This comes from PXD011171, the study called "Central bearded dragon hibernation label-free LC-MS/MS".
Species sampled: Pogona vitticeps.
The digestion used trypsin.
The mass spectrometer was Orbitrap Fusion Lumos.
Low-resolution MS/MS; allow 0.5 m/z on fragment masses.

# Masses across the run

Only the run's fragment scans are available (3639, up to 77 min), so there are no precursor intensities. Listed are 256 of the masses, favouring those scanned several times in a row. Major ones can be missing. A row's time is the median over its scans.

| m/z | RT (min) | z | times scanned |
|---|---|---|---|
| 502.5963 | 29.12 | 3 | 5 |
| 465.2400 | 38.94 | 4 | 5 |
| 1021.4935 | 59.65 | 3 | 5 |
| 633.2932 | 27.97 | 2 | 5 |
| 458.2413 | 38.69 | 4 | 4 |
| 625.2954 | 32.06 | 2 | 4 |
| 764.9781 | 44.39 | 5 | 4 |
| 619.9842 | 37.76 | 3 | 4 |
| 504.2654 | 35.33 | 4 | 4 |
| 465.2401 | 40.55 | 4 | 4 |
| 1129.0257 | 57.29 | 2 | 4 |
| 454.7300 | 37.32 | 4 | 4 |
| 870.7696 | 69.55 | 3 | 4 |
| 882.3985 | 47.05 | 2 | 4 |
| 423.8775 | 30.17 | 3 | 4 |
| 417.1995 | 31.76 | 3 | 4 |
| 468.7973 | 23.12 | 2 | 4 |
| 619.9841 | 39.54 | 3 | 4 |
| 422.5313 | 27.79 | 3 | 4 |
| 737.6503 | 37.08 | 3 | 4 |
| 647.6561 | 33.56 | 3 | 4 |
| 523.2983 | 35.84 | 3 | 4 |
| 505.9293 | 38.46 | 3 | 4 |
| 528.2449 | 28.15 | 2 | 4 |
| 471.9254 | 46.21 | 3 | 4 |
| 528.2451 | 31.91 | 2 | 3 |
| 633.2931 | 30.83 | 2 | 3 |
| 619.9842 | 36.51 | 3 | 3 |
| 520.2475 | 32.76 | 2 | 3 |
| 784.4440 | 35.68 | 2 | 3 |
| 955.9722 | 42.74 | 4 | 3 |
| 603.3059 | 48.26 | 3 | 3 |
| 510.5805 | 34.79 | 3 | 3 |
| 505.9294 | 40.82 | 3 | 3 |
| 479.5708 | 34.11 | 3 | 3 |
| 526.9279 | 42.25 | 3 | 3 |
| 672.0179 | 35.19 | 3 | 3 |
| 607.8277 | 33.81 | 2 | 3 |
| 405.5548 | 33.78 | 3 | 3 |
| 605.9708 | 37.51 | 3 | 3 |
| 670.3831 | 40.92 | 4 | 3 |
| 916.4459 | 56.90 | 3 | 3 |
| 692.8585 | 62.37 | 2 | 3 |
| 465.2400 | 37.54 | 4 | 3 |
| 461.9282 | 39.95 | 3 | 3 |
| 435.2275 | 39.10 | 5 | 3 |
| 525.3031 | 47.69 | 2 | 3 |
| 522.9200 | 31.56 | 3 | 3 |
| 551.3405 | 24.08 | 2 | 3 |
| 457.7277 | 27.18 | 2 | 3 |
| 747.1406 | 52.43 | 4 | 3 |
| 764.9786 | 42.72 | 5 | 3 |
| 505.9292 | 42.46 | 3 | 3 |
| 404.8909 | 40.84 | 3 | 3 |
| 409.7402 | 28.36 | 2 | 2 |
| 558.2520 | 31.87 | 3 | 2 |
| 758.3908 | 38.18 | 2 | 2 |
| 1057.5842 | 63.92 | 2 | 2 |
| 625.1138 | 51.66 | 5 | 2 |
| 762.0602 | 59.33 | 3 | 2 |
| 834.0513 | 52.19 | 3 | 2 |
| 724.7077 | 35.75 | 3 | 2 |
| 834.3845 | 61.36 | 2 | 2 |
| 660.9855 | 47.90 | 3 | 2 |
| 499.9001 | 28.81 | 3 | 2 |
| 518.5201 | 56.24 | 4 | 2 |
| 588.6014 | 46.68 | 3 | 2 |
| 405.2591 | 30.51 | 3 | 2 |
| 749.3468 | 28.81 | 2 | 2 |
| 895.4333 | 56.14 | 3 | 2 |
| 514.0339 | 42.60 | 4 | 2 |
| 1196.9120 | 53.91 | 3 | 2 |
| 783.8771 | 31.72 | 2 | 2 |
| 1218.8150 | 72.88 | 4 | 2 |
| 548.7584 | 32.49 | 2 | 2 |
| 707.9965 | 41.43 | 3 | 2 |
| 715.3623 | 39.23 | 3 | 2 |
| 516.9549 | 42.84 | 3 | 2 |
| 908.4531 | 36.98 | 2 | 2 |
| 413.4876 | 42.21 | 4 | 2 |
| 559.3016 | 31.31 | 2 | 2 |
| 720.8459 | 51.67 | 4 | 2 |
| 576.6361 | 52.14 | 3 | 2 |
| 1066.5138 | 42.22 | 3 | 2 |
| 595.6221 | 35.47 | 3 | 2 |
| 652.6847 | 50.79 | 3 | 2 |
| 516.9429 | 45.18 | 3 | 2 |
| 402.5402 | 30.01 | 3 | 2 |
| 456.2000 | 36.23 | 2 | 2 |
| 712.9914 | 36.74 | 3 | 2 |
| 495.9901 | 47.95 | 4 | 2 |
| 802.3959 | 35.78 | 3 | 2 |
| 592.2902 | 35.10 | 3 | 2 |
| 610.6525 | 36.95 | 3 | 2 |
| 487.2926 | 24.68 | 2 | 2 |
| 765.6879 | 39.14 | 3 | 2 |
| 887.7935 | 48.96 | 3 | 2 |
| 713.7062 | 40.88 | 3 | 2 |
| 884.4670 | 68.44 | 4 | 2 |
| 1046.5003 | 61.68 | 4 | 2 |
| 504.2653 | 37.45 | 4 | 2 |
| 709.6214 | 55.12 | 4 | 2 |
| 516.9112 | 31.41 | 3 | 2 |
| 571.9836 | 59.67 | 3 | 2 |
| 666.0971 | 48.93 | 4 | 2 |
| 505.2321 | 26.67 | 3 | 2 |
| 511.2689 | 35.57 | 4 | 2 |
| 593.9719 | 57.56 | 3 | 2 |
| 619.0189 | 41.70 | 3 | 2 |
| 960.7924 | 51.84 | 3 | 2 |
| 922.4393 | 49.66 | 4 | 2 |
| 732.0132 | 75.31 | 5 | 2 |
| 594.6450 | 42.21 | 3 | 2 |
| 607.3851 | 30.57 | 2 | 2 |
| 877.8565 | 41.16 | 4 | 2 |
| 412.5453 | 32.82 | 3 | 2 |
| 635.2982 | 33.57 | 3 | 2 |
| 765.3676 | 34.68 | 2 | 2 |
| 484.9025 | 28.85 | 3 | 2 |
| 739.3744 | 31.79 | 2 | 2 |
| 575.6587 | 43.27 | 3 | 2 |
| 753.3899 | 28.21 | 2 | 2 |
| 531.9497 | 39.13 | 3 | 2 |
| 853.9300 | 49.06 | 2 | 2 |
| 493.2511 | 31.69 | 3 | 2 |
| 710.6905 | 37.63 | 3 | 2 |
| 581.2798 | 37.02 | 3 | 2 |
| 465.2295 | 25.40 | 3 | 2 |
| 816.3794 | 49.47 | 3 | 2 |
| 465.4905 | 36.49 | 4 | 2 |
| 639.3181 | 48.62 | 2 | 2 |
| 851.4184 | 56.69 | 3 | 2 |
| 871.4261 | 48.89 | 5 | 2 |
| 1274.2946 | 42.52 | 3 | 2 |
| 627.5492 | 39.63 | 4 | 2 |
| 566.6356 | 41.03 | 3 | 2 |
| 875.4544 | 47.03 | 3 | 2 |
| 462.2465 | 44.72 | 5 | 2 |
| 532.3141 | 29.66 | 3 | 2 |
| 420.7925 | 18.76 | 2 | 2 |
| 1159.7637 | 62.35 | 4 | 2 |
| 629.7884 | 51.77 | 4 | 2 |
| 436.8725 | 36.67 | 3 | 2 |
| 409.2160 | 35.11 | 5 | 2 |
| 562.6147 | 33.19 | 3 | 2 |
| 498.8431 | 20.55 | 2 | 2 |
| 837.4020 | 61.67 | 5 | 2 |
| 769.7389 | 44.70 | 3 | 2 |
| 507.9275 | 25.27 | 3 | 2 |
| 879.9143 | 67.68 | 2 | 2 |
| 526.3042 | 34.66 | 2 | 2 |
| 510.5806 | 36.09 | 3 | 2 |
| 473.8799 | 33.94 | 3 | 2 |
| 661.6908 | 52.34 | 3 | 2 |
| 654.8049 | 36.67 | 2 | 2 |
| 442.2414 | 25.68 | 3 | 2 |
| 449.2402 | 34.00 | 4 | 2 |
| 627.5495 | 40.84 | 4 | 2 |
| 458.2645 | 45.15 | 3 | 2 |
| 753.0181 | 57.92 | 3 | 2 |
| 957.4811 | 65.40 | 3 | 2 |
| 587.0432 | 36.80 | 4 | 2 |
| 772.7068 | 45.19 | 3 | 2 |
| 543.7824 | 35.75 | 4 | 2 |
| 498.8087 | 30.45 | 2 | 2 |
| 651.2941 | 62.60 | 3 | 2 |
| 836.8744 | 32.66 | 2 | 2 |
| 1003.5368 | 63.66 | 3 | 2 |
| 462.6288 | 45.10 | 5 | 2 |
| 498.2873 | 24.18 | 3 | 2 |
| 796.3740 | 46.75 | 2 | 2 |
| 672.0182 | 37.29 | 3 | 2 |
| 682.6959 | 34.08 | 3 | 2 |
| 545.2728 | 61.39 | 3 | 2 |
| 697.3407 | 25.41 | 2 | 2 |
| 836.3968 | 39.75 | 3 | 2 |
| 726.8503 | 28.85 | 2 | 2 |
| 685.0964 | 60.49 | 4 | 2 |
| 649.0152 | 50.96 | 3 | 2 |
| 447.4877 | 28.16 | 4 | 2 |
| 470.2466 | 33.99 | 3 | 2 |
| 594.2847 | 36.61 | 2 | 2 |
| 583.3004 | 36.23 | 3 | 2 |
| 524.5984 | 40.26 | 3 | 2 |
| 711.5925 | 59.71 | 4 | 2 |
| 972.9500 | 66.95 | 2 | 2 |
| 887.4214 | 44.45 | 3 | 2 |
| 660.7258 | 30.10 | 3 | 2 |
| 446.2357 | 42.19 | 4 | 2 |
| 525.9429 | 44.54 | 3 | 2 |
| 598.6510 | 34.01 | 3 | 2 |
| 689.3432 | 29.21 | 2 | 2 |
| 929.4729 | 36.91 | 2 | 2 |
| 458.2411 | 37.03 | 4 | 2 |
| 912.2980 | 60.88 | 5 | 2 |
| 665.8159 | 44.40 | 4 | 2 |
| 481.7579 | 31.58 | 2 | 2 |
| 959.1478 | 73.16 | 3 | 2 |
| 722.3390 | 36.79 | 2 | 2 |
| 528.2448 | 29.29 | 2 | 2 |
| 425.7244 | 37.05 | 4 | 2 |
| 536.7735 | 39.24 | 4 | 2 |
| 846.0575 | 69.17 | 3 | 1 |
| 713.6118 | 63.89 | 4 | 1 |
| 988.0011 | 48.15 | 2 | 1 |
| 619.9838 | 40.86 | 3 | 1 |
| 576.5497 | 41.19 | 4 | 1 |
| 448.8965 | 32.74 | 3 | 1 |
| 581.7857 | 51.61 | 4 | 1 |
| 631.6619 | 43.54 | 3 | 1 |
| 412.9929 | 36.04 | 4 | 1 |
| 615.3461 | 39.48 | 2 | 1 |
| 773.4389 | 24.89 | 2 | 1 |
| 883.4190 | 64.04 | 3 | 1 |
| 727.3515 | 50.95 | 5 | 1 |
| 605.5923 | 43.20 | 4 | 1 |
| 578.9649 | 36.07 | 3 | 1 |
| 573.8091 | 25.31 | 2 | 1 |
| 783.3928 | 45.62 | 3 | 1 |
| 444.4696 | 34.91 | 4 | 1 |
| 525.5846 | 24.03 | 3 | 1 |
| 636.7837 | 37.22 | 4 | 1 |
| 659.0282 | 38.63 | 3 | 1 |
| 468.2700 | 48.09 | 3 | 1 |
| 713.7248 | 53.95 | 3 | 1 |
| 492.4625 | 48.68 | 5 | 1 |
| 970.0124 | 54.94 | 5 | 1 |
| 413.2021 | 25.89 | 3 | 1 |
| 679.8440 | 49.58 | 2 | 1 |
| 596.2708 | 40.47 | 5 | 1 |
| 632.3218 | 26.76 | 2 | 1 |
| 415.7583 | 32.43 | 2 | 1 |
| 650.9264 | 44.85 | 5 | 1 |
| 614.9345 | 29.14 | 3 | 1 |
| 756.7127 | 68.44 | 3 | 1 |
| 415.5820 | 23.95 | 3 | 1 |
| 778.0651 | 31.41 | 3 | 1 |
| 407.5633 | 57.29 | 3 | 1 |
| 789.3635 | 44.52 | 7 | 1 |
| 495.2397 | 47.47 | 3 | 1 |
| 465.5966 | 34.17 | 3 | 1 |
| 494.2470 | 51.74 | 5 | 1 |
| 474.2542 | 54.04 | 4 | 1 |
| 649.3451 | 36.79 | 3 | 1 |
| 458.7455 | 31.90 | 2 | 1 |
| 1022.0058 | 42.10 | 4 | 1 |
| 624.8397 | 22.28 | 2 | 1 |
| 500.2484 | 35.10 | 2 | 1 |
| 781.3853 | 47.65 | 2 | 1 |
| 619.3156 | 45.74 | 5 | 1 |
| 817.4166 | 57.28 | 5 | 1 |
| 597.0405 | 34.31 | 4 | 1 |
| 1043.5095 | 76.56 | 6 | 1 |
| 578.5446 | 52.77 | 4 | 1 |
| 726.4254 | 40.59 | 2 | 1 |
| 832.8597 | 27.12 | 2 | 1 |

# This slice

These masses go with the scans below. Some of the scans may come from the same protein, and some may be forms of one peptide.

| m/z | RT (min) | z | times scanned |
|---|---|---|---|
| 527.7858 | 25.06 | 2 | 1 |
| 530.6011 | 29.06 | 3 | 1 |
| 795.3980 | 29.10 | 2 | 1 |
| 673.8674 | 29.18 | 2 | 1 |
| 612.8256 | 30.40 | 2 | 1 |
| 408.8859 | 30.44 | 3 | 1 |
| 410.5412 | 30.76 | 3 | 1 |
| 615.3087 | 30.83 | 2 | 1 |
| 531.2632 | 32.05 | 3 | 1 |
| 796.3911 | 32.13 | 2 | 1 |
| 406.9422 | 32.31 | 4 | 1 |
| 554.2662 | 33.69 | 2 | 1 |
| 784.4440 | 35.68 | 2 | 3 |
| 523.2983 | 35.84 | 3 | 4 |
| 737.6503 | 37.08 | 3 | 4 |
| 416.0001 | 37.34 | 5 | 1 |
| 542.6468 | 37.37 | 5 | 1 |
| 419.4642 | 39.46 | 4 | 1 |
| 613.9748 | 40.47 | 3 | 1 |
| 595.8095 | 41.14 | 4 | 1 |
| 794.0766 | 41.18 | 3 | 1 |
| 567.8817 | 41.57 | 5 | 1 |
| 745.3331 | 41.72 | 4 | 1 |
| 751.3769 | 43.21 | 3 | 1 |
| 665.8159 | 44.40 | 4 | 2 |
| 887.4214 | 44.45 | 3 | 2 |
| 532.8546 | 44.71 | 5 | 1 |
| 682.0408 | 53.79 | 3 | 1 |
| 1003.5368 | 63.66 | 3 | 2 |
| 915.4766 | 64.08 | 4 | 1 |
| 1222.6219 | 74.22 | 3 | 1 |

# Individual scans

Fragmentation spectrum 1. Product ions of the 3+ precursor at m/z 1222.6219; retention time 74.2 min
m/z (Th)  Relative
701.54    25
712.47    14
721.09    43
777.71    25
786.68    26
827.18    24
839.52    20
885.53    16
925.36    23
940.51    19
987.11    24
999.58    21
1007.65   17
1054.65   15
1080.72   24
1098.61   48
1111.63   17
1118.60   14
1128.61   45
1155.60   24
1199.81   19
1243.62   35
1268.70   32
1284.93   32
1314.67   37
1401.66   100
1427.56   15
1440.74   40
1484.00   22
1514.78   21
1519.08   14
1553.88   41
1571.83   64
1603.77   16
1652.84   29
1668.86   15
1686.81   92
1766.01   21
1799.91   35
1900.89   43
Fragment annotation: y7 at 839.52; y8 +T at 940.51; y10 +GM at 1128.61; y11 +D at 1243.62; y12 +A at 1314.67; y13 +S at 1401.66; y13^2 at 701.54; y14 +I at 1514.78; y15 +G at 1571.83; y15^2 at 786.68; y16 +D at 1686.81; y17 +I at 1799.91; y18 +T at 1900.89; y19^2 +L at 1007.65; y23^2 at 1199.81; y25^2 +GI at 1284.93; y29^2 at 1484.00; y30^2 +A at 1519.08; b10 at 885.53; b11 +N at 999.58; b12 +V at 1098.61; b13 +G at 1155.60; b14 +I at 1268.70; b16 +GD at 1440.74; b16^2 at 721.09; b17 +I at 1553.88; b17^2 at 777.71; b18 +V at 1652.84; b18^2 at 827.18; b19 +L at 1766.01; b33^2 at 1603.77; y16-18 at 1668.86; y10-17 or y34-18^3 at 1111.63
Best hit: LSDGGKAANANVGIGDIVLTIDGISADGMTHLEAQNK
Confidence: 99%
Protein: PDZ and LIM domain protein 5 isoform X1 (PDLIM5, A0ABM5GK33)

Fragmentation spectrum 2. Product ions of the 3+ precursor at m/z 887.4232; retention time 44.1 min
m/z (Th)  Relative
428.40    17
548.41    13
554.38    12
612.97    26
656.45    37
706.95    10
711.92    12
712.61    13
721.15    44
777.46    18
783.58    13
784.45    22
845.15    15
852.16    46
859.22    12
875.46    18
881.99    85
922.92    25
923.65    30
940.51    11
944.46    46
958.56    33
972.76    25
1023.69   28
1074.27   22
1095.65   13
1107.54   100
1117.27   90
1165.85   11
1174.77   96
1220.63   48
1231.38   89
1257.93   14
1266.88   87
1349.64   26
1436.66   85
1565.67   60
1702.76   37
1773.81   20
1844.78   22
Fragment annotation: y6 at 784.45; y7 +C[+57.0215] at 944.46; y8 +Y at 1107.54; y8^2 at 554.38; y9 +I at 1220.63; y10 +E at 1349.64; y11 +S at 1436.66; y12 +E at 1565.67; y12^2 at 783.58; y13 +H at 1702.76; y13^2 at 852.16; y14 +A at 1773.81; y15 +A at 1844.78; y15^2 at 922.92; y16^2 +V at 972.76; y19^2 +STT at 1117.27; y20^2 +D at 1174.77; y21^2 +L at 1231.38; y22^2 +A at 1266.88; y22^3 at 845.15; b4 at 428.40; b10 at 958.56; b11 +H at 1095.65; b11^2 at 548.41; b12^2 +E at 612.97; b14^2 +SE at 721.15; b15^2 +I at 777.46; b16^2 +Y at 859.22; b10-18 at 940.51; b14-18^2 at 711.92; b13^2 or y5 at 656.45
Best hit: KALDSTTVAAHESEIYC[+57.0215]KTC[+57.0215]YGR
Confidence: 99%
Protein: Cysteine and glycine-rich protein 3 (CSRP3, A0A6J0SQ70)

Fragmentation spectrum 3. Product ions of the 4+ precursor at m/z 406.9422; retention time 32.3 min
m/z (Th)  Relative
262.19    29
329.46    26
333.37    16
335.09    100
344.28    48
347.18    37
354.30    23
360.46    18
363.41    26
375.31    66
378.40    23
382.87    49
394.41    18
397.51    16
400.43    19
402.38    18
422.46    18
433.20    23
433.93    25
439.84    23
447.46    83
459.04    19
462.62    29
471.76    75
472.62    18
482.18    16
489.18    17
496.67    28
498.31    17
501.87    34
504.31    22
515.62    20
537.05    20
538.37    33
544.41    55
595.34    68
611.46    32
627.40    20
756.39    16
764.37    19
Fragment annotation: y2 +SR at 262.19; y3 +I at 375.31; y4 +Y at 538.37; y5 +G at 595.34; y8^2 +DEH at 489.18; b6 at 764.37; b6^2 at 382.87; b7^2 +E at 447.46; b8^2 +H at 515.62; b8^3 at 344.28; b9^2 +G at 544.41; b9^3 at 363.41
Best hit: HEERPDEHGYISR
Confidence: 99%
Protein: Heat shock protein beta-6 (HSPB6, A0A6J0VBQ9)

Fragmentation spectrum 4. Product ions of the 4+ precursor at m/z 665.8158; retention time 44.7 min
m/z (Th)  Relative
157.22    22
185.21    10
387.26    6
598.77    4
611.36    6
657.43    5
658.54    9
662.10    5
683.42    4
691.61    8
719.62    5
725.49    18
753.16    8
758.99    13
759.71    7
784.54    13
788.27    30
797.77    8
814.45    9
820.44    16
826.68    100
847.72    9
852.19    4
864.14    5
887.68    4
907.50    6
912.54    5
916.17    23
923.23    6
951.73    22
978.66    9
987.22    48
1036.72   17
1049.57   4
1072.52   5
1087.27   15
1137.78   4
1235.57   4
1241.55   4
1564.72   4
Fragment annotation: y5 at 683.42; y6 +T at 784.54; y7 +K at 912.54; y8 +C[+57.0215] at 1072.52; y9 +Y at 1235.57; y12 +SEI at 1564.72; y13^2 +E at 847.72; y14^2 +H at 916.17; y14^3 at 611.36; y15^2 +A at 951.73; y16^2 +A at 987.22; y16^3 at 658.54; y17^2 +V at 1036.72; y17^3 at 691.61; y18^2 +T at 1087.27; y18^3 at 725.49; y19^2 +T at 1137.78; y19^3 at 758.99; y22^3 +LDS at 864.14; b2 +AL at 185.21; b4 +DS at 387.26; a2 at 157.22
Best hit: ALDSTTVAAHESEIYC[+57.0215]KTC[+57.0215]YGRK
Confidence: 99%
Protein: Cysteine and glycine-rich protein 3 (CSRP3, A0A6J0SQ70)

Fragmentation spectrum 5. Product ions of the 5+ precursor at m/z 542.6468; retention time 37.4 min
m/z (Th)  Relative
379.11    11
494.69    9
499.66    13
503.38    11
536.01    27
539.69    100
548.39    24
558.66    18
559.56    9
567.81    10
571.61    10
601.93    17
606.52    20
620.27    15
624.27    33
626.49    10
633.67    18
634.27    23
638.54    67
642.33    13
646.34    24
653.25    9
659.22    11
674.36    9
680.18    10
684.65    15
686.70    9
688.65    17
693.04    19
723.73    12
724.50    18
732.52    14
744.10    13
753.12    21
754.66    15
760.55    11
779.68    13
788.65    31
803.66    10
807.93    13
Fragment annotation: y5 at 674.36; y10^2 at 624.27; y11^2 +E at 688.65; y12^2 +E at 753.12; y13^2 +A at 788.65; b6 at 634.27; b13^2 at 732.52
Best hit: C[+57.0215]GAC[+57.0215]GKTVYHAEEIQC[+57.0215]NGRSFHK
Confidence: 99%
Protein: Cysteine and glycine-rich protein 3 (CSRP3, A0A6J0SQ70)

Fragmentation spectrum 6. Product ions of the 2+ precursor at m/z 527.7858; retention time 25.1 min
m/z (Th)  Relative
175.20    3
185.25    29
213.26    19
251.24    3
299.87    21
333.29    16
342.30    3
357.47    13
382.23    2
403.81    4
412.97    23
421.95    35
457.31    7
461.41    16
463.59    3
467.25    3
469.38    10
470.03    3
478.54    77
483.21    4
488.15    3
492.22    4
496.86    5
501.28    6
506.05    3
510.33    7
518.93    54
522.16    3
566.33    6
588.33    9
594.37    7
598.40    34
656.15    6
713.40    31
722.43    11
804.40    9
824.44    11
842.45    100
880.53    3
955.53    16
Fragment annotation: y1 +R at 175.20; y3 +GT at 333.29; y4 +K at 461.41; y5 +H at 598.40; y5^2 at 299.87; y6 +D at 713.40; y6^2 at 357.47; y7 +E at 842.45; y7^2 at 421.95; y8 +L at 955.53; y8^2 at 478.54; b2 +VL at 213.26; b3 +E at 342.30; b4 +D at 457.31; b5 +H at 594.37; b6 +K at 722.43; b8 +GT at 880.53; y7-18 at 824.44; y7-18^2 at 412.97; y8-18^2 at 469.38; a2 at 185.25; a5 at 566.33; precursor-18^2 at 518.93
Best hit: VLEDHKGTR
Confidence: 99%
Protein: Synemin (SYNM, A0ABM5EWV9)

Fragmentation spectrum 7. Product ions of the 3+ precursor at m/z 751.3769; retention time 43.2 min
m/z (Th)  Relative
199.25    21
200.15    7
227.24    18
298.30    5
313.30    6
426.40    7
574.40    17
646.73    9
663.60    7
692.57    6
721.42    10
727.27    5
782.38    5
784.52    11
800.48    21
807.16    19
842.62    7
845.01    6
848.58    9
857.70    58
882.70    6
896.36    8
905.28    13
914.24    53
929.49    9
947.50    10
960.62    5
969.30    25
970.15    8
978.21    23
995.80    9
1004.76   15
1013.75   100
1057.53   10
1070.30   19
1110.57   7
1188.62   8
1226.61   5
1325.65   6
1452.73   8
Fragment annotation: y5 at 574.40; y7 +PE at 800.48; y8 +E at 929.49; y9 +K at 1057.53; y10 +M at 1188.62; y11 +H at 1325.65; y11^2 at 663.60; y14^2 +GTE at 807.16; y15^2 +T at 857.70; y16^2 +I at 914.24; y17^2 +Q at 978.21; y18^2 +A at 1013.75; y19^2 +L at 1070.30; b2 +IL at 227.24; b3 +A at 298.30; b4 +Q at 426.40; b13 at 1452.73; y7-18 at 782.38; y15-18^2 at 848.58; y17-18^2 at 969.30; y18-18^2 at 1004.76; a2 at 199.25; y17-18^3 or y17-17^3 at 646.73
Best hit: ILAQITGTEHMKEPEPDNTK
Confidence: 99%
Protein: PDZ and LIM domain protein 5 isoform X1 (PDLIM5, A0ABM5GK33)

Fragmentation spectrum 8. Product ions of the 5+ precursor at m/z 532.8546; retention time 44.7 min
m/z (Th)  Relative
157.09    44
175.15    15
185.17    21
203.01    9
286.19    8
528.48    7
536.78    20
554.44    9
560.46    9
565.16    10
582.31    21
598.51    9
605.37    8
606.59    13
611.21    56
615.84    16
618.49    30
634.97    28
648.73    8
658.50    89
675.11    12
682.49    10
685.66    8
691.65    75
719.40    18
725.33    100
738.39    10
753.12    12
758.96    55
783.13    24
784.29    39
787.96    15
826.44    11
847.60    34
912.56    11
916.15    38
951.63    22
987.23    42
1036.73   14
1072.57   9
The same neutral mass as scan 4, at another charge and at about the same time. Recurring here: that scan's y14^3, y15^2, y16^2, y16^3, y17^2, y17^3, y18^3 and y19^3.
Fragment annotation: y6 at 784.29; y7 +K at 912.56; y8 +C[+57.0215] at 1072.57; y8^2 at 536.78; y9^2 +Y at 618.49; y10^2 +I at 675.11; y12^2 +SE at 783.13; y13^2 +E at 847.60; y14^2 +H at 916.15; y14^3 at 611.21; y15^2 +A at 951.63; y16^2 +A at 987.23; y16^3 at 658.50; y17^2 +V at 1036.73; y17^3 at 691.65; y18^3 +T at 725.33; y19^3 +T at 758.96; y20^3 +S at 787.96; b2 +AL at 185.17; y2-17 at 286.19; a2 at 157.09
Best hit: ALDSTTVAAHESEIYC[+57.0215]KTC[+57.0215]YGRK
Confidence: 99%
Protein: Cysteine and glycine-rich protein 3 (CSRP3, A0A6J0SQ70)

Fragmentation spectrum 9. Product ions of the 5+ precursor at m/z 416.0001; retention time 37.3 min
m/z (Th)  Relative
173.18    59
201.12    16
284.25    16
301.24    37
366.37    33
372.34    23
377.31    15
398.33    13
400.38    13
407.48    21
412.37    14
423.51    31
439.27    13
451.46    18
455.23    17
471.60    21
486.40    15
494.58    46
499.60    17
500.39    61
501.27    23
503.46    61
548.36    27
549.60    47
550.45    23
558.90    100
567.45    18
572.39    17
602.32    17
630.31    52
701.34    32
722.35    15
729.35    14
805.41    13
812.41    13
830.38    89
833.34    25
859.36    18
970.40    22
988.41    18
Fragment annotation: y2 +HK at 284.25; y6^2 at 366.37; y7^2 +N at 423.51; y8^2 +C[+57.0215] at 503.46; y9^2 +Q at 567.45; b2 +TV at 201.12; b5 +YHA at 572.39; b6 +E at 701.34; b7 +E at 830.38; b14^3 at 549.60; b7-18 at 812.41; a2 at 173.18; y16^2 or y8-17 at 988.41; precursor-18^5 at 412.37
Best hit: TVYHAEEIQC[+57.0215]NGRSFHK
Confidence: 99%
Protein: Cysteine and glycine-rich protein 3 (CSRP3, A0A6J0SQ70)

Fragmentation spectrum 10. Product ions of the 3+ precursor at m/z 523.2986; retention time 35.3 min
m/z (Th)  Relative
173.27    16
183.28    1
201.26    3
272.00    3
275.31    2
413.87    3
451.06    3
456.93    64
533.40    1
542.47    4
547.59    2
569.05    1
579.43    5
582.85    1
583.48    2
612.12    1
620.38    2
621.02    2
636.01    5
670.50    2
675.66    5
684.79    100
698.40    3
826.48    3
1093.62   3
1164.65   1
Fragment annotation: y3 +AGK at 275.31; y6 +PAV at 542.47; y6^2 at 272.00; y7 +K at 670.50; y11^2 at 579.43; y12^2 +I at 636.01; y13^2 +P at 684.79; y13^3 at 456.93; b2 +SI at 201.26; y13-18^2 at 675.66; a2 at 173.27
Best hit: SIPISREDKPAVAGK
Confidence: 90%
Protein: Heat shock protein beta-6 (HSPB6, A0A6J0VBQ9)

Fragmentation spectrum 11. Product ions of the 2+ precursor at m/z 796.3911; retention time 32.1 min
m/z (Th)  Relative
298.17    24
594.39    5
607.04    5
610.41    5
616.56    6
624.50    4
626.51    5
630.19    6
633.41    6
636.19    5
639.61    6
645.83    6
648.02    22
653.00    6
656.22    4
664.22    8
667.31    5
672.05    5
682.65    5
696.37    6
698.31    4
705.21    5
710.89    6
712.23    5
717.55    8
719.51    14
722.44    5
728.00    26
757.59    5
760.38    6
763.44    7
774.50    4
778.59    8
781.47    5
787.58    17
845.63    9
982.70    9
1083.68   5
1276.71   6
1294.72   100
Fragment annotation: y7 at 717.55; y8 +Q at 845.63; y9 +H at 982.70; y10 +T at 1083.68; y12 +PN at 1294.72; y12^2 at 648.02; y13^2 +C[+57.0215] at 728.00; b2 +HC[+57.0215] at 298.17; b5 +PNT at 610.41; y12-18 at 1276.71; precursor-18^2 at 787.58
Best hit: HC[+57.0215]PNTHQSVVAVSR
Confidence: 99%
Protein: Glycogen debranching enzyme (AGL, A0A6J0UQ06)

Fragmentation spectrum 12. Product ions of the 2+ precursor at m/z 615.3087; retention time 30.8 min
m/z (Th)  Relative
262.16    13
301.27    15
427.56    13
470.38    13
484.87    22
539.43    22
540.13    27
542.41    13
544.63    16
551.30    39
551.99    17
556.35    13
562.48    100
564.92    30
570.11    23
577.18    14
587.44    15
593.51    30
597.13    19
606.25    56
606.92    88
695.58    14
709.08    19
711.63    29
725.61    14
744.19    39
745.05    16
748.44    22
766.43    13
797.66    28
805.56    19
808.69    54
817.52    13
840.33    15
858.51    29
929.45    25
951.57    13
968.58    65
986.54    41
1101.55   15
Fragment annotation: y3 +GPK at 301.27; y7 at 805.56; y8 +Y at 968.58; y9^2 +C[+57.0215] at 564.92; b2 +TC[+57.0215] at 262.16; b6 at 766.43; b7 +Y at 929.45; b8 +G at 986.54; b9^2 +P at 542.41; y8-17 at 951.57; y8^2 or b8-18^2 at 484.87; y6 or b6-18 at 748.44; precursor-18^2 at 606.25
Best hit: TC[+57.0215]YGRKYGPK
Confidence: 99%
Protein: Cysteine and glycine-rich protein 3 (CSRP3, A0A6J0SQ70)

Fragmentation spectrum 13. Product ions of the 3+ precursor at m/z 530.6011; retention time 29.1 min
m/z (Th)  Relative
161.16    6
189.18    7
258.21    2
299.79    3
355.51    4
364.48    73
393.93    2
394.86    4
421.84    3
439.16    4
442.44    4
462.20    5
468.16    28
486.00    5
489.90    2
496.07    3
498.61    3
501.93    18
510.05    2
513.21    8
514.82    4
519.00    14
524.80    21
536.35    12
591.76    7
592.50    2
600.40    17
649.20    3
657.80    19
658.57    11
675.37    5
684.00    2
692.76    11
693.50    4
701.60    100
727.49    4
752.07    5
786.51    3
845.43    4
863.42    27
Fragment annotation: y4 at 442.44; y5^2 +R at 299.79; y6 +E at 727.49; y6^2 at 364.48; y7^2 +D at 421.84; y8^2 +K at 486.00; y9^2 +T at 536.35; y10^2 +Q at 600.40; y11^2 +D at 657.80; y12^2 +S at 701.60; y12^3 at 468.16; y13^2 +T at 752.07; y13^3 at 501.93; b2 +ST at 189.18; b8 at 863.42; b3-18 at 258.21; b8-18 at 845.43; a2 at 161.16; y12-18^2 or y12-17^2 at 692.76; precursor-18^3 at 524.80
Best hit: STSDQTKDERPIGR
Confidence: 99%
Protein: Synemin (SYNM, A0ABM5EWV9)

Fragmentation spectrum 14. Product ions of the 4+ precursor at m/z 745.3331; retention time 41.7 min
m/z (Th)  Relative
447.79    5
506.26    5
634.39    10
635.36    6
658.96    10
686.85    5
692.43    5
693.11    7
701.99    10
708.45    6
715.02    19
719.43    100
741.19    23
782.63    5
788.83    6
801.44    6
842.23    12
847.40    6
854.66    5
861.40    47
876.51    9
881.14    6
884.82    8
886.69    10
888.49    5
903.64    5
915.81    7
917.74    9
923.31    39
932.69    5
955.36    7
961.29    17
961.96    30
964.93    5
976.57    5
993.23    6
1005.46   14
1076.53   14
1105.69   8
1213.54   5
Fragment annotation: y4 at 506.26; y5 +Q at 634.39; y7 +EI at 876.51; y8 +E at 1005.46; y9 +A at 1076.53; y10 +H at 1213.54; y13^2 +TVY at 788.83; y19^2 at 1105.69; b19^3 at 658.96; b14^2 or b20^3 at 701.99; y26^3 or y16^2 at 961.29; precursor-18^4 at 741.19
Best hit: PN[+0.9840]WGGGAKC[+57.0215]GAC[+57.0215]GKTVYHAEEIQC[+57.0215]NGR
Confidence: 70%
Protein: Cysteine and glycine-rich protein 3 (CSRP3, A0A6J0SQ70), if the peptide is right

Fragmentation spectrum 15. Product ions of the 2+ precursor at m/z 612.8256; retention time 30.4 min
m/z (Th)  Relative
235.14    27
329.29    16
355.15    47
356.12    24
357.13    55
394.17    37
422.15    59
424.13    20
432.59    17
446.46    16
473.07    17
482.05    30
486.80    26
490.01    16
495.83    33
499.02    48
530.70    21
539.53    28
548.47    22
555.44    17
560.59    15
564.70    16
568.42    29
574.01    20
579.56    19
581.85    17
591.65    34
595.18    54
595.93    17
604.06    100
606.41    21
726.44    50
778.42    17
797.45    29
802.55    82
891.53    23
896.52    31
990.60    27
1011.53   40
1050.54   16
Fragment annotation: y8 at 726.44; y9 +A at 797.45; y10 +V at 896.52; y11 +D at 1011.53; b12 at 1050.54; b3 or y3-18 at 329.29; precursor-18^2 at 604.06
Best hit: GRDVAPAGPGATR
Confidence: 99%
Protein: Pre-B-cell leukemia transcription factor-interacting protein 1 (PBXIP1, A0A6J0U484)

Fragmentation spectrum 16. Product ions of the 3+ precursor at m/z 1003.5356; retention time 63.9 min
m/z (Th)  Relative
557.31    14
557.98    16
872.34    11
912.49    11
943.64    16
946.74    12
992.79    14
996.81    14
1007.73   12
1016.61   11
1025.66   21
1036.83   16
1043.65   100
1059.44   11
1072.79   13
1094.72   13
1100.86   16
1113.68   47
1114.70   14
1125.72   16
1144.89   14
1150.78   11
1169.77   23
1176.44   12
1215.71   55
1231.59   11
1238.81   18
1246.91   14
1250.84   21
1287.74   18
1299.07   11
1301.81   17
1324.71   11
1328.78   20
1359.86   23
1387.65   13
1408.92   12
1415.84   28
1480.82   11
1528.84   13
Fragment annotation: y10 at 1043.65; y11 +A at 1114.70; y11^2 at 557.98; y12 +T at 1215.71; y13 +I at 1328.78; y14 +S at 1415.84; y15 +L at 1528.84; y20^2 at 992.79; b10 at 912.49; b11 +L at 1025.66; b14 +SPD at 1324.71; b16 +GV at 1480.82; b11-18 at 1007.73; b12-18 at 1094.72; b28-18^2 at 1287.74; b30-18^2 at 1408.92
Best hit: GVDPSKVASALSPDGVLSITAPTTGQAALER
Confidence: 90%
Protein: Heat shock protein beta-6 (HSPB6, A0A6J0VBQ9)

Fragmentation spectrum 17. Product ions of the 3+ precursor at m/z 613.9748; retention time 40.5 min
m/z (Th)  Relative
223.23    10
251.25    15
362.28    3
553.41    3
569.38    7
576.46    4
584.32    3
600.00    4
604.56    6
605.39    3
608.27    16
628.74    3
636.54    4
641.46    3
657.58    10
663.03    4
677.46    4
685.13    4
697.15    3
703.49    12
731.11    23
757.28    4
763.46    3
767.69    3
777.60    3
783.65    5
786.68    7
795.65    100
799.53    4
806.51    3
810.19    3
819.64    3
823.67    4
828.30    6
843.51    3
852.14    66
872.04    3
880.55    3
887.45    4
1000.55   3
Fragment annotation: y7 at 703.49; y12^2 at 628.74; y13^2 +G at 657.58; y14^2 +F at 731.11; y15^2 +E at 795.65; y16^2 +L at 852.14; b2 +HL at 251.25; b5 +EFG at 584.32; b6 +G at 641.46; b10^2 at 569.38; a2 at 223.23; precursor-18^3 at 608.27
Best hit: HLEFGGPRQDSPTGSVR
Confidence: 99%
Protein: Synemin (SYNM, A0ABM5EWV9)

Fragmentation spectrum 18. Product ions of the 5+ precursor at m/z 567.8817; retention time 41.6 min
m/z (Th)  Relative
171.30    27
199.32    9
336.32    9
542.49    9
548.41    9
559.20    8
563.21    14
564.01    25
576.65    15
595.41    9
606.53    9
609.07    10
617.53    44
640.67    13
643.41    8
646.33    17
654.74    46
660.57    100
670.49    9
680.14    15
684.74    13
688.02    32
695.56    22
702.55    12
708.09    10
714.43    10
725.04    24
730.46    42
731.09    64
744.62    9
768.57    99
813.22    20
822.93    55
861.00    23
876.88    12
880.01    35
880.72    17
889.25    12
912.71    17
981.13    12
Fragment annotation: y5 at 595.41; y11^2 at 680.14; y12^2 +E at 744.62; y13^2 +H at 813.22; y14^2 +K at 876.88; y15^2 +A at 912.71; y16^2 +H at 981.13; y16^3 at 654.74; y21^3 at 861.00; y22^3 +G at 880.01; b2 +VV at 199.32; b11^2 at 606.53; y6-18 at 714.43; b10^2 or y13^3 at 542.49; y18^3 or b13-18^2 at 730.46
Best hit: VVGDYIEVHAKHEERPDEHGYISR
Confidence: 90%
Protein: Heat shock protein beta-6 (HSPB6, A0A6J0VBQ9)

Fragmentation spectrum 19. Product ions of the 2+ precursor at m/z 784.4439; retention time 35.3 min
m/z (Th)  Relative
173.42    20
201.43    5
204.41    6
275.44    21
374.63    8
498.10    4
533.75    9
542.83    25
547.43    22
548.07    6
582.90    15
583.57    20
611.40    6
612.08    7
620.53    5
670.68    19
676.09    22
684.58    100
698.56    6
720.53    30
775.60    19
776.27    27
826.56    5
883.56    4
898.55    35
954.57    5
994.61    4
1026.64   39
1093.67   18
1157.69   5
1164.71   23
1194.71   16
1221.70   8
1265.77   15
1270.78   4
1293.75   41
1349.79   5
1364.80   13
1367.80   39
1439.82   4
Same neutral mass as scan 10, at another charge and at about the same time. Shared peaks include that scan's y3, y7 and y13^2.
Fragment annotation: y3 +AGK at 275.44; y7 at 670.68; y11 at 1157.69; y12 +I at 1270.78; y13 +P at 1367.80; y13^2 at 684.58; b8 at 898.55; b9 +K at 1026.64; b11 +PA at 1194.71; b12 +V at 1293.75; b13 +A at 1364.80; y13-18 at 1349.79; a12 at 1265.77; precursor-18^2 at 775.60; precursor-17^2 at 776.27
Best hit: SIPISREDKPAVAGK
Confidence: 99%
Protein: Heat shock protein beta-6 (HSPB6, A0A6J0VBQ9)

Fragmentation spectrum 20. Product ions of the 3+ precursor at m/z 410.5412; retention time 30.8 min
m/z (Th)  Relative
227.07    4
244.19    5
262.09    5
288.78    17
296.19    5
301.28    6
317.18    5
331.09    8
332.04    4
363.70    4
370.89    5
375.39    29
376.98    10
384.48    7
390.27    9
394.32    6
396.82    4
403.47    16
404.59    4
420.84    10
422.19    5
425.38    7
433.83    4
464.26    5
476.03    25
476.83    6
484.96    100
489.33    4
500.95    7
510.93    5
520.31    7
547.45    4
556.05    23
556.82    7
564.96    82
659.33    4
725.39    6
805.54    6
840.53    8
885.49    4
The same neutral mass as scan 12, at another charge and at about the same time. Recurring here: that scan's b2, y3, y7 and y9^2.
Fragment annotation: y2 +PK at 244.19; y3 +G at 301.28; y7 at 805.54; y7^2 at 403.47; y8^2 +Y at 484.96; y9^2 +C[+57.0215] at 564.96; y9^3 at 376.98; b2 +TC[+57.0215] at 262.09
Best hit: TC[+57.0215]YGRKYGPK
Confidence: 99%
Protein: Cysteine and glycine-rich protein 3 (CSRP3, A0A6J0SQ70)

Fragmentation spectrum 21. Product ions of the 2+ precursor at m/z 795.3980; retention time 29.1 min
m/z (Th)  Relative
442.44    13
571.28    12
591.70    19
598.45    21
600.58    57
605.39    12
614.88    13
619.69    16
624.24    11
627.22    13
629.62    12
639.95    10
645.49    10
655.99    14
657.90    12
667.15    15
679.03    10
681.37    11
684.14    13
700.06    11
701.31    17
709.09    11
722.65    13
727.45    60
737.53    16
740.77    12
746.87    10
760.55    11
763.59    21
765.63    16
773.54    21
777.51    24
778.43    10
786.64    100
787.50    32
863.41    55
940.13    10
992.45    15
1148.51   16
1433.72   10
Same neutral mass as scan 13, in a different charge state and at about the same time. Shared peaks include that scan's b8, y4, y6, y10^2, y11^2 and y12^2.
Fragment annotation: y4 at 442.44; y5 +R at 598.45; y6 +E at 727.45; y10^2 at 600.58; y11^2 +D at 657.90; y12^2 +S at 701.31; b8 at 863.41; b9 +E at 992.45; b10 +R at 1148.51; precursor-18^2 at 786.64
Best hit: STSDQTKDERPIGR
Confidence: 90%
Protein: Synemin (SYNM, A0ABM5EWV9)

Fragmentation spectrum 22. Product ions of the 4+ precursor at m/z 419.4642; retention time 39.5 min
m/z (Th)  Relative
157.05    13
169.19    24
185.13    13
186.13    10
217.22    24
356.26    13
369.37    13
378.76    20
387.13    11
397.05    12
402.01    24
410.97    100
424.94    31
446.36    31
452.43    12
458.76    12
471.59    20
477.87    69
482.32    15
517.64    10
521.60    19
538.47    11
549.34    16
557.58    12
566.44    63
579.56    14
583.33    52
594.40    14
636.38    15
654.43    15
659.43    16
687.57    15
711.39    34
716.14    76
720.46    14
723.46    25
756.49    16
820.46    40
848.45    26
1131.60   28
Fragment annotation: y3 +C[+57.0215]FR at 482.32; y4 +T at 583.33; y5 +K at 711.39; y5^2 at 356.26; y6 +H at 848.45; y6^2 at 424.94; y7^2 +W at 517.64; y8 +P at 1131.60; y8^2 at 566.44; y11^2 +GGK at 687.57; y11^3 at 458.76; y12^2 +G at 716.14; y12^3 at 477.87; y13^3 +M at 521.60; a2 at 217.22
Best hit: IMGGGKPWHKTC[+57.0215]FR
Confidence: 99%
Protein: Cysteine and glycine-rich protein 3 (CSRP3, A0A6J0SQ70)

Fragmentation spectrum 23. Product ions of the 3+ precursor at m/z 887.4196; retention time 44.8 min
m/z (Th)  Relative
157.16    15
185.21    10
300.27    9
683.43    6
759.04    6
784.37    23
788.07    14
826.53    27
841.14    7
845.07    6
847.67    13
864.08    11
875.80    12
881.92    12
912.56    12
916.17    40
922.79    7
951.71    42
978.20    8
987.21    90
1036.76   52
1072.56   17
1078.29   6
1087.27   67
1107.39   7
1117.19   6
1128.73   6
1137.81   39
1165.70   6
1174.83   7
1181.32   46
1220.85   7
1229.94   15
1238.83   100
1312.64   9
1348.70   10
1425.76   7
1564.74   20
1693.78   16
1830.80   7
The same neutral mass as scan 8, at another charge and at about the same time. Shared peaks include that scan's y8, y13^2, y14^2, y15^2, y16^2, y17^2, y19^3 and y20^3.
Fragment annotation: y5 at 683.43; y6 +T at 784.37; y7 +K at 912.56; y8 +C[+57.0215] at 1072.56; y10 +IY at 1348.70; y12 +SE at 1564.74; y13 +E at 1693.78; y13^2 at 847.67; y14 +H at 1830.80; y14^2 at 916.17; y15^2 +A at 951.71; y16^2 +A at 987.21; y17^2 +V at 1036.76; y18^2 +T at 1087.27; y19^2 +T at 1137.81; y19^3 at 759.04; y20^2 +S at 1181.32; y20^3 at 788.07; y21^2 +D at 1238.83; y21^3 at 826.53; y22^3 +L at 864.08; b2 +AL at 185.21; b3 +D at 300.27; b13 at 1312.64; b14 +I at 1425.76; y16-18^2 at 978.20; y18-18^2 at 1078.29; y19-18^2 at 1128.73; b12-18 at 1165.70; a2 at 157.16; y21-18^2 or y21-17^2 at 1229.94
Best hit: ALDSTTVAAHESEIYC[+57.0215]KTC[+57.0215]YGRK
Confidence: 99%
Protein: Cysteine and glycine-rich protein 3 (CSRP3, A0A6J0SQ70)

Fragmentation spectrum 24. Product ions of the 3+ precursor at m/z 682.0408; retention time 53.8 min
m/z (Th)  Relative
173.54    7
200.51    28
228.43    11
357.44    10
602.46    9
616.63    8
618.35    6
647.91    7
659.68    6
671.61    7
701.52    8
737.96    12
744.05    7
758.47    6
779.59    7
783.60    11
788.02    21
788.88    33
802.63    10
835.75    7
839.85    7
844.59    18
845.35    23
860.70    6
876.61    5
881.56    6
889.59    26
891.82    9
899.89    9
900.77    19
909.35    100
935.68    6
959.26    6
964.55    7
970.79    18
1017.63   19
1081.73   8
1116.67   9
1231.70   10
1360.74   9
Fragment annotation: y5 at 602.46; y6 +V at 701.52; y7 +T at 802.63; y8 +S at 889.59; y9 +K at 1017.63; y10 +V at 1116.67; y11 +D at 1231.70; y11^2 at 616.63; y12 +E at 1360.74; y14^2 +TL at 788.02; y15^2 +I at 844.59; y16^2 +E at 909.35; b2 +NI at 228.43; b3 +E at 357.44; b17^2 at 935.68; y15-18^2 at 835.75
Best hit: NIEITLEDVKSTVGNQKR
Confidence: 99%
Protein: Synemin (SYNM, A0ABM5EWV9)

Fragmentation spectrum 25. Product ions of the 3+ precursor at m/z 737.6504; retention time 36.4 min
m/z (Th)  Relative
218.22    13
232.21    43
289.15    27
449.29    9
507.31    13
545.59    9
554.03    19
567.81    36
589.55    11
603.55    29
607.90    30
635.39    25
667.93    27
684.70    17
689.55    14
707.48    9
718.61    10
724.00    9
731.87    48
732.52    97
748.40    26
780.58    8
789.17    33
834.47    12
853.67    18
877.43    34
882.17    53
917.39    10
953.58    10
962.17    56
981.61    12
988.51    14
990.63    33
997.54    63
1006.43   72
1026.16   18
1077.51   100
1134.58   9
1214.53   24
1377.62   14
Fragment annotation: y2 +GR at 232.21; y4 +C[+57.0215]N[+0.9840] at 507.31; y5 +Q at 635.39; y6 +I at 748.40; y7 +E at 877.43; y8 +E at 1006.43; y9 +A at 1077.51; y10 +H at 1214.53; y10^2 at 607.90; y11 +Y at 1377.62; y11^2 at 689.55; y14^2 +KTV at 853.67; y15^2 +G at 882.17; y16^2 +C[+57.0215] at 962.17; y18^2 +GA at 1026.16; y18^3 at 684.70; b2 +C[+57.0215]G at 218.22; b3 +A at 289.15; b4 +C[+57.0215] at 449.29; b8 at 834.47; b10 +YH at 1134.58; b10^2 at 567.81; b11^2 +A at 603.55; b12^2 +E at 667.93; b13^2 +E at 732.52; b17^2 at 990.63; b17-18^2 at 981.61; y13-18^2 or b14-17^2 at 780.58; b14^2 or y13^2 at 789.17; y8-18 or y17-18^2 at 988.51; y17^2 or b9 at 997.54; precursor-18^3 at 731.87
Best hit: C[+57.0215]GAC[+57.0215]GKTVYHAEEIQC[+57.0215]N[+0.9840]GR
Confidence: 99%
Protein: Cysteine and glycine-rich protein 3 (CSRP3, A0A6J0SQ70)

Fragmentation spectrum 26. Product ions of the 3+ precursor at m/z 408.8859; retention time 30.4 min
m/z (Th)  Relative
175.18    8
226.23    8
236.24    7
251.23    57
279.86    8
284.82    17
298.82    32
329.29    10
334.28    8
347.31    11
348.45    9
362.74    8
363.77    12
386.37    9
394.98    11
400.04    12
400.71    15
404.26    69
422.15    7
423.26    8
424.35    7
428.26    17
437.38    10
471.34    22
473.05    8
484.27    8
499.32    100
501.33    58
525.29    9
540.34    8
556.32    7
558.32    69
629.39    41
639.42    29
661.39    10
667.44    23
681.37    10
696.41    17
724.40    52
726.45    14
Fragment annotation: y1 +R at 175.18; y3 +AT at 347.31; y4 +G at 404.26; y5 +P at 501.33; y5^2 at 251.23; y6 +G at 558.32; y6^2 at 279.86; y7 +A at 629.39; y8 +P at 726.45; y8^2 at 363.77; b3 +GRD at 329.29; b4 +V at 428.26; b5 +A at 499.32; b6^2 +P at 298.82; b7 +A at 667.44; b7^2 at 334.28; b8 +G at 724.40; b8^2 at 362.74; y5-17 at 484.27; y6-18 at 540.34; a5 at 471.34
Best hit: GRDVAPAGPGATR
Confidence: 99%
Protein: Pre-B-cell leukemia transcription factor-interacting protein 1 (PBXIP1, A0A6J0U484)

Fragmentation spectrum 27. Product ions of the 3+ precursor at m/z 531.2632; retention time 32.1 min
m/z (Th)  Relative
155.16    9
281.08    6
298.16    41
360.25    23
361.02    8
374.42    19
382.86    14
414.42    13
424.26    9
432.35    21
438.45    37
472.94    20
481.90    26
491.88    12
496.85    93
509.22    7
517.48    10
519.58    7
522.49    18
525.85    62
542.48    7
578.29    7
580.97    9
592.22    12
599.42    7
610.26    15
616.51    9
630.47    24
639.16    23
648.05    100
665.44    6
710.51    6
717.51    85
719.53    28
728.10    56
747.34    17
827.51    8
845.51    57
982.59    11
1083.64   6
Same neutral mass as scan 11, at another charge and at about the same time. Recurring here: scan 11's b2, b5, y7, y8, y9, y10, y12^2 and y13^2.
Fragment annotation: y4 at 432.35; y6 +VV at 630.47; y7 +S at 717.51; y8 +Q at 845.51; y9 +H at 982.59; y9^2 at 491.88; y10 +T at 1083.64; y10^2 at 542.48; y11^2 +N at 599.42; y12^2 +P at 648.05; y13^2 +C[+57.0215] at 728.10; b2 +HC[+57.0215] at 298.16; b4 +PN at 509.22; b5 +T at 610.26; b6 +H at 747.34; b6^2 at 374.42; b7^2 +Q at 438.45; b8^2 +S at 481.90; b10^2 +VV at 580.97; b11^2 +A at 616.51; y8-18 at 827.51; b2-17 at 281.08; b5-18 at 592.22; b8-18^2 at 472.94; b9-18^2 at 522.49; y8-18^2 or y4-18 at 414.42
Best hit: HC[+57.0215]PNTHQSVVAVSR
Confidence: 99%
Protein: Glycogen debranching enzyme (AGL, A0A6J0UQ06)

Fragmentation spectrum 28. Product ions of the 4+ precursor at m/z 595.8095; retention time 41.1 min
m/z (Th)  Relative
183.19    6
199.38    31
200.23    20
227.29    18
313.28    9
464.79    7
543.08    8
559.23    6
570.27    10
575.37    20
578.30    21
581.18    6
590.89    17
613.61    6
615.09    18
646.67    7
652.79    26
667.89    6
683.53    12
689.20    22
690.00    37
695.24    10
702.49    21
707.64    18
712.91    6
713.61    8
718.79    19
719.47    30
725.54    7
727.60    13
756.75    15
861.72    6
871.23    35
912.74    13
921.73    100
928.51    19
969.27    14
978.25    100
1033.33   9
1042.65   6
Compared with scan 7, the neutral mass is about 128.10 Da heavier. Shared peaks include scan 7's b2. Moved by the same mass, divided by the ion's charge: scan 7's y5 to 702.49 (y6 here), y7 to 928.51 (y8 here), y11^2 to 727.60 (y12^2 here), y14^2 to 871.23 (y15^2 here), y15^2 to 921.73 (y16^2 here).
Fragment annotation: y6 at 702.49; y8 +PE at 928.51; y8^2 at 464.79; y12^2 at 727.60; y15^2 +GTE at 871.23; y15^3 at 581.18; y16^2 +T at 921.73; y16^3 at 615.09; y17^2 +I at 978.25; y17^3 at 652.79; y18^3 +Q at 695.24; y20^3 +LA at 756.75; b2 +IL at 227.29; y16-18^2 at 912.74; y17-18^2 at 969.27; y18-18^2 at 1033.33; a2 at 199.38
Best hit: ILAQITGTEHMKEPEPDNTKK
Confidence: 90%
Protein: PDZ and LIM domain protein 5 isoform X1 (PDLIM5, A0ABM5GK33)

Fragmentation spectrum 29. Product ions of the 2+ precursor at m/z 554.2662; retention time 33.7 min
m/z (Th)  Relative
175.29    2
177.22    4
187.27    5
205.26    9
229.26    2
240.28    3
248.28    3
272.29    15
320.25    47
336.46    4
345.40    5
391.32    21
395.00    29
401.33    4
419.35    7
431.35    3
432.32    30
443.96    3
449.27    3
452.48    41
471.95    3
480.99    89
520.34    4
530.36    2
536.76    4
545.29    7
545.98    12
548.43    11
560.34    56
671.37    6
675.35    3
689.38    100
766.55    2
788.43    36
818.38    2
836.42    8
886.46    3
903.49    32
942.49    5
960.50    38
Fragment annotation: y1 +R at 175.29; y2 +P at 272.29; y3 +C[+57.0215] at 432.32; y4 +K at 560.34; y5 +E at 689.38; y5^2 at 345.40; y6 +V at 788.43; y6^2 at 395.00; y7 +D at 903.49; y7^2 at 452.48; y8 +G at 960.50; y8^2 at 480.99; b2 +FG at 205.26; b3 +D at 320.25; b4 +V at 419.35; b5 +E at 548.43; b7 +KC[+57.0215] at 836.42; y5-18 at 671.37; y7-17 at 886.46; y8-18 at 942.49; b2-18 at 187.27; b4-18 at 401.33; b5-18 at 530.36; b7-18 at 818.38; a2 at 177.22; a4 at 391.32; a5 at 520.34
Best hit: FGDVEKC[+57.0215]PR
Confidence: 99%
Protein: Cysteine and glycine-rich protein 3 (CSRP3, A0A6J0SQ70)

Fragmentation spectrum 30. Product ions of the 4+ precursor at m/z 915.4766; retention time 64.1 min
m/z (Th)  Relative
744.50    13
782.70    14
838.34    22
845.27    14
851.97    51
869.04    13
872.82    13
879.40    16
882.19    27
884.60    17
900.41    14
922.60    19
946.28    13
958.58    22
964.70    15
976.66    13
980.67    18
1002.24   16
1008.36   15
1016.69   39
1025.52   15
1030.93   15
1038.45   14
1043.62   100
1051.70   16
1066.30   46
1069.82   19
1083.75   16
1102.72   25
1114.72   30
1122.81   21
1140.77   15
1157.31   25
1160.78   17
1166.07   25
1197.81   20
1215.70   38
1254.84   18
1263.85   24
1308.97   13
Compared with scan 16, this peptide measures about 650.29 Da heavier. The peaks in common include that scan's y10, y11 and y12.
Fragment annotation: y7 at 744.50; y10 +PTT at 1043.62; y11 +A at 1114.72; y12 +T at 1215.70; y26^3 at 851.97; b8 at 922.60; b17^2 at 882.19; b20^2 +PDG at 1016.69; b21^2 +V at 1066.30; b22^2 +L at 1122.81; b26^2 at 1308.97; b23^2 or y35^3 at 1166.07
Best hit: YMMPKGVDPSKVASALSPDGVLSITAPTTGQAALER
Confidence: 90%
Protein: Heat shock protein beta-6 (HSPB6, A0A6J0VBQ9)

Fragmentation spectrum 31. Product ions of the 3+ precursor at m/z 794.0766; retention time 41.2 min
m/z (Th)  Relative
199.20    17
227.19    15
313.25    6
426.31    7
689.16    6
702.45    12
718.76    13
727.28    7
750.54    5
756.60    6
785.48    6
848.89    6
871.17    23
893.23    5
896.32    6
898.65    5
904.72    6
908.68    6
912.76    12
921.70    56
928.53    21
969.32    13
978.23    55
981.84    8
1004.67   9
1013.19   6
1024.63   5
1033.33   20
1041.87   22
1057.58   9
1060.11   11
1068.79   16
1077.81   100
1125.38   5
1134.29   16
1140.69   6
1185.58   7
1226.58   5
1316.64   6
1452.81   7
The same neutral mass as scan 28, in a different charge state and at about the same time. Shared peaks include scan 28's b2, y6, y8, y15^2, y16^2, y17^2 and y20^3.
Fragment annotation: y6 at 702.45; y8 +PE at 928.53; y9 +E at 1057.58; y10 +K at 1185.58; y11 +M at 1316.64; y15^2 at 871.17; y16^2 +T at 921.70; y17^2 +I at 978.23; y18^2 +Q at 1041.87; y19^2 +A at 1077.81; y20^2 +L at 1134.29; y20^3 at 756.60; b2 +IL at 227.19; b4 +AQ at 426.31; b13 at 1452.81; y16-18^2 at 912.76; y18-18^2 at 1033.33; y19-18^2 at 1068.79; a2 at 199.20
Best hit: ILAQITGTEHMKEPEPDNTKK
Confidence: 99%
Protein: PDZ and LIM domain protein 5 isoform X1 (PDLIM5, A0ABM5GK33)

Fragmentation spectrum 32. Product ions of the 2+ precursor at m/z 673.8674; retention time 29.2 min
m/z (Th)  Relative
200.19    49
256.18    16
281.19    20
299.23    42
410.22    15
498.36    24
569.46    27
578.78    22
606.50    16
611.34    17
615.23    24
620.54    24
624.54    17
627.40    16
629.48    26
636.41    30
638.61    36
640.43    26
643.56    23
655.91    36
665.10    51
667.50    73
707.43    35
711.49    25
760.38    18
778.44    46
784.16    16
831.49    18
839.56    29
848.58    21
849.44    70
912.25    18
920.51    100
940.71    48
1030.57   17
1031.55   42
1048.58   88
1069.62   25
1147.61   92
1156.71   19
Fragment annotation: y6 at 636.41; y7 +A at 707.43; y8 +A at 778.44; y9 +A at 849.44; y10 +A at 920.51; y11 +Q at 1048.58; y12 +V at 1147.61; y13^2 +K at 638.61; b2 +AK at 200.19; b3 +V at 299.23; b5 +QA at 498.36; b6 +A at 569.46; b7 +A at 640.43; b8 +A at 711.49; b9 +K at 839.56; b10 +T at 940.71; b11 +E at 1069.62; b12 +S at 1156.71; y8-18 at 760.38; y9-18 at 831.49; y11-18 at 1030.57; y11-17 at 1031.55; b3-18 at 281.19; b4-17 at 410.22; b13^2 or y13-18^2 at 629.48; precursor-18^2 at 665.10
Best hit: AKVQAAAAKTESTA
Confidence: 99%
Protein: Large ribosomal subunit protein uL4 (RPL4, A0A6J0UT19)

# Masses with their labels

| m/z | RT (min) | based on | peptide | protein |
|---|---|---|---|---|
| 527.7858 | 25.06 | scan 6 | VLEDHKGTR | SYNM |
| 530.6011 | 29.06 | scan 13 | STSDQTKDERPIGR | SYNM |
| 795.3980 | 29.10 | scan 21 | STSDQTKDERPIGR | SYNM |
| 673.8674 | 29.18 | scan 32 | AKVQAAAAKTESTA | RPL4 |
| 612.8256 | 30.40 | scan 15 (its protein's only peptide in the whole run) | GRDVAPAGPGATR | PBXIP1 (rests on one peptide) |
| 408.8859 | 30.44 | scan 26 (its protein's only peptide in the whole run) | GRDVAPAGPGATR | PBXIP1 (rests on one peptide) |
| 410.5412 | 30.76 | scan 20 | TC[+57.0215]YGRKYGPK | CSRP3 |
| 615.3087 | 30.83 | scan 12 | TC[+57.0215]YGRKYGPK | CSRP3 |
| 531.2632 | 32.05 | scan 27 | HC[+57.0215]PNTHQSVVAVSR | AGL |
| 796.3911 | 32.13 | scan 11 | HC[+57.0215]PNTHQSVVAVSR | AGL |
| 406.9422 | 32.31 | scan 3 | HEERPDEHGYISR | HSPB6 |
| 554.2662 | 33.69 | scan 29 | FGDVEKC[+57.0215]PR | CSRP3 |
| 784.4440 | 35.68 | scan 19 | SIPISREDKPAVAGK | HSPB6 |
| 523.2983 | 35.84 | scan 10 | SIPISREDKPAVAGK | HSPB6 |
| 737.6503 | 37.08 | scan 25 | C[+57.0215]GAC[+57.0215]GKTVYHAEEIQC[+57.0215]N[+0.9840]GR | CSRP3 |
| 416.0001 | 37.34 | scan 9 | TVYHAEEIQC[+57.0215]NGRSFHK | CSRP3 |
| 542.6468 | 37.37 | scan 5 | C[+57.0215]GAC[+57.0215]GKTVYHAEEIQC[+57.0215]NGRSFHK | CSRP3 |
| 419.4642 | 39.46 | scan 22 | IMGGGKPWHKTC[+57.0215]FR | CSRP3 |
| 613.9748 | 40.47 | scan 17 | HLEFGGPRQDSPTGSVR | SYNM |
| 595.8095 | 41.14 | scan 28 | ILAQITGTEHMKEPEPDNTKK | PDLIM5 |
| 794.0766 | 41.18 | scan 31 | ILAQITGTEHMKEPEPDNTKK | PDLIM5 |
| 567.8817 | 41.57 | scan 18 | VVGDYIEVHAKHEERPDEHGYISR | HSPB6 |
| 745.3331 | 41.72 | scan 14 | PN[+0.9840]WGGGAKC[+57.0215]GAC[+57.0215]GKTVYHAEEIQC[+57.0215]NGR (uncertain) | CSRP3, if the peptide is right |
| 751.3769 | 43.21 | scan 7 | ILAQITGTEHMKEPEPDNTK | PDLIM5 |
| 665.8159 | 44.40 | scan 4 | ALDSTTVAAHESEIYC[+57.0215]KTC[+57.0215]YGRK | CSRP3 |
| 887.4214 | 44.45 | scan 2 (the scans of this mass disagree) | KALDSTTVAAHESEIYC[+57.0215]KTC[+57.0215]YGR | CSRP3 |
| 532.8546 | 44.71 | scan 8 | ALDSTTVAAHESEIYC[+57.0215]KTC[+57.0215]YGRK | CSRP3 |
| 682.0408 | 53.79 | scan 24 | NIEITLEDVKSTVGNQKR | SYNM |
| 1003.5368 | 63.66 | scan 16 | GVDPSKVASALSPDGVLSITAPTTGQAALER | HSPB6 |
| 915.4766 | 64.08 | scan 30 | YMMPKGVDPSKVASALSPDGVLSITAPTTGQAALER | HSPB6 |
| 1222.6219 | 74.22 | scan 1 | LSDGGKAANANVGIGDIVLTIDGISADGMTHLEAQNK | PDLIM5 |

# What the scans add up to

- Scans 1, 7, 28 and 31: 3 peptides of PDZ and LIM domain protein 5 isoform X1 (PDLIM5, A0ABM5GK33). These scans cover residues 33-69 and 303-323 of its 899 residues.
- Scans 2, 4, 5, 8, 9, 12, 20, 22, 23, 25 and 29: 8 peptides of Cysteine and glycine-rich protein 3 (CSRP3, A0A6J0SQ70). These scans cover residues 10-32, 42-69, 115-123 and 134-147 of its 194 residues. Scan 14 may belong here too.
- Scans 3, 10, 16, 18, 19 and 30: 5 peptides of Heat shock protein beta-6 (HSPB6, A0A6J0VBQ9). These scans cover residues 92-115 and 121-171 of its 171 residues.
- Scans 6, 13, 17, 21 and 24: 4 peptides of Synemin (SYNM, A0ABM5EWV9). These scans cover residues 494-507, 665-682, 783-791 and 1426-1442 of its 1640 residues.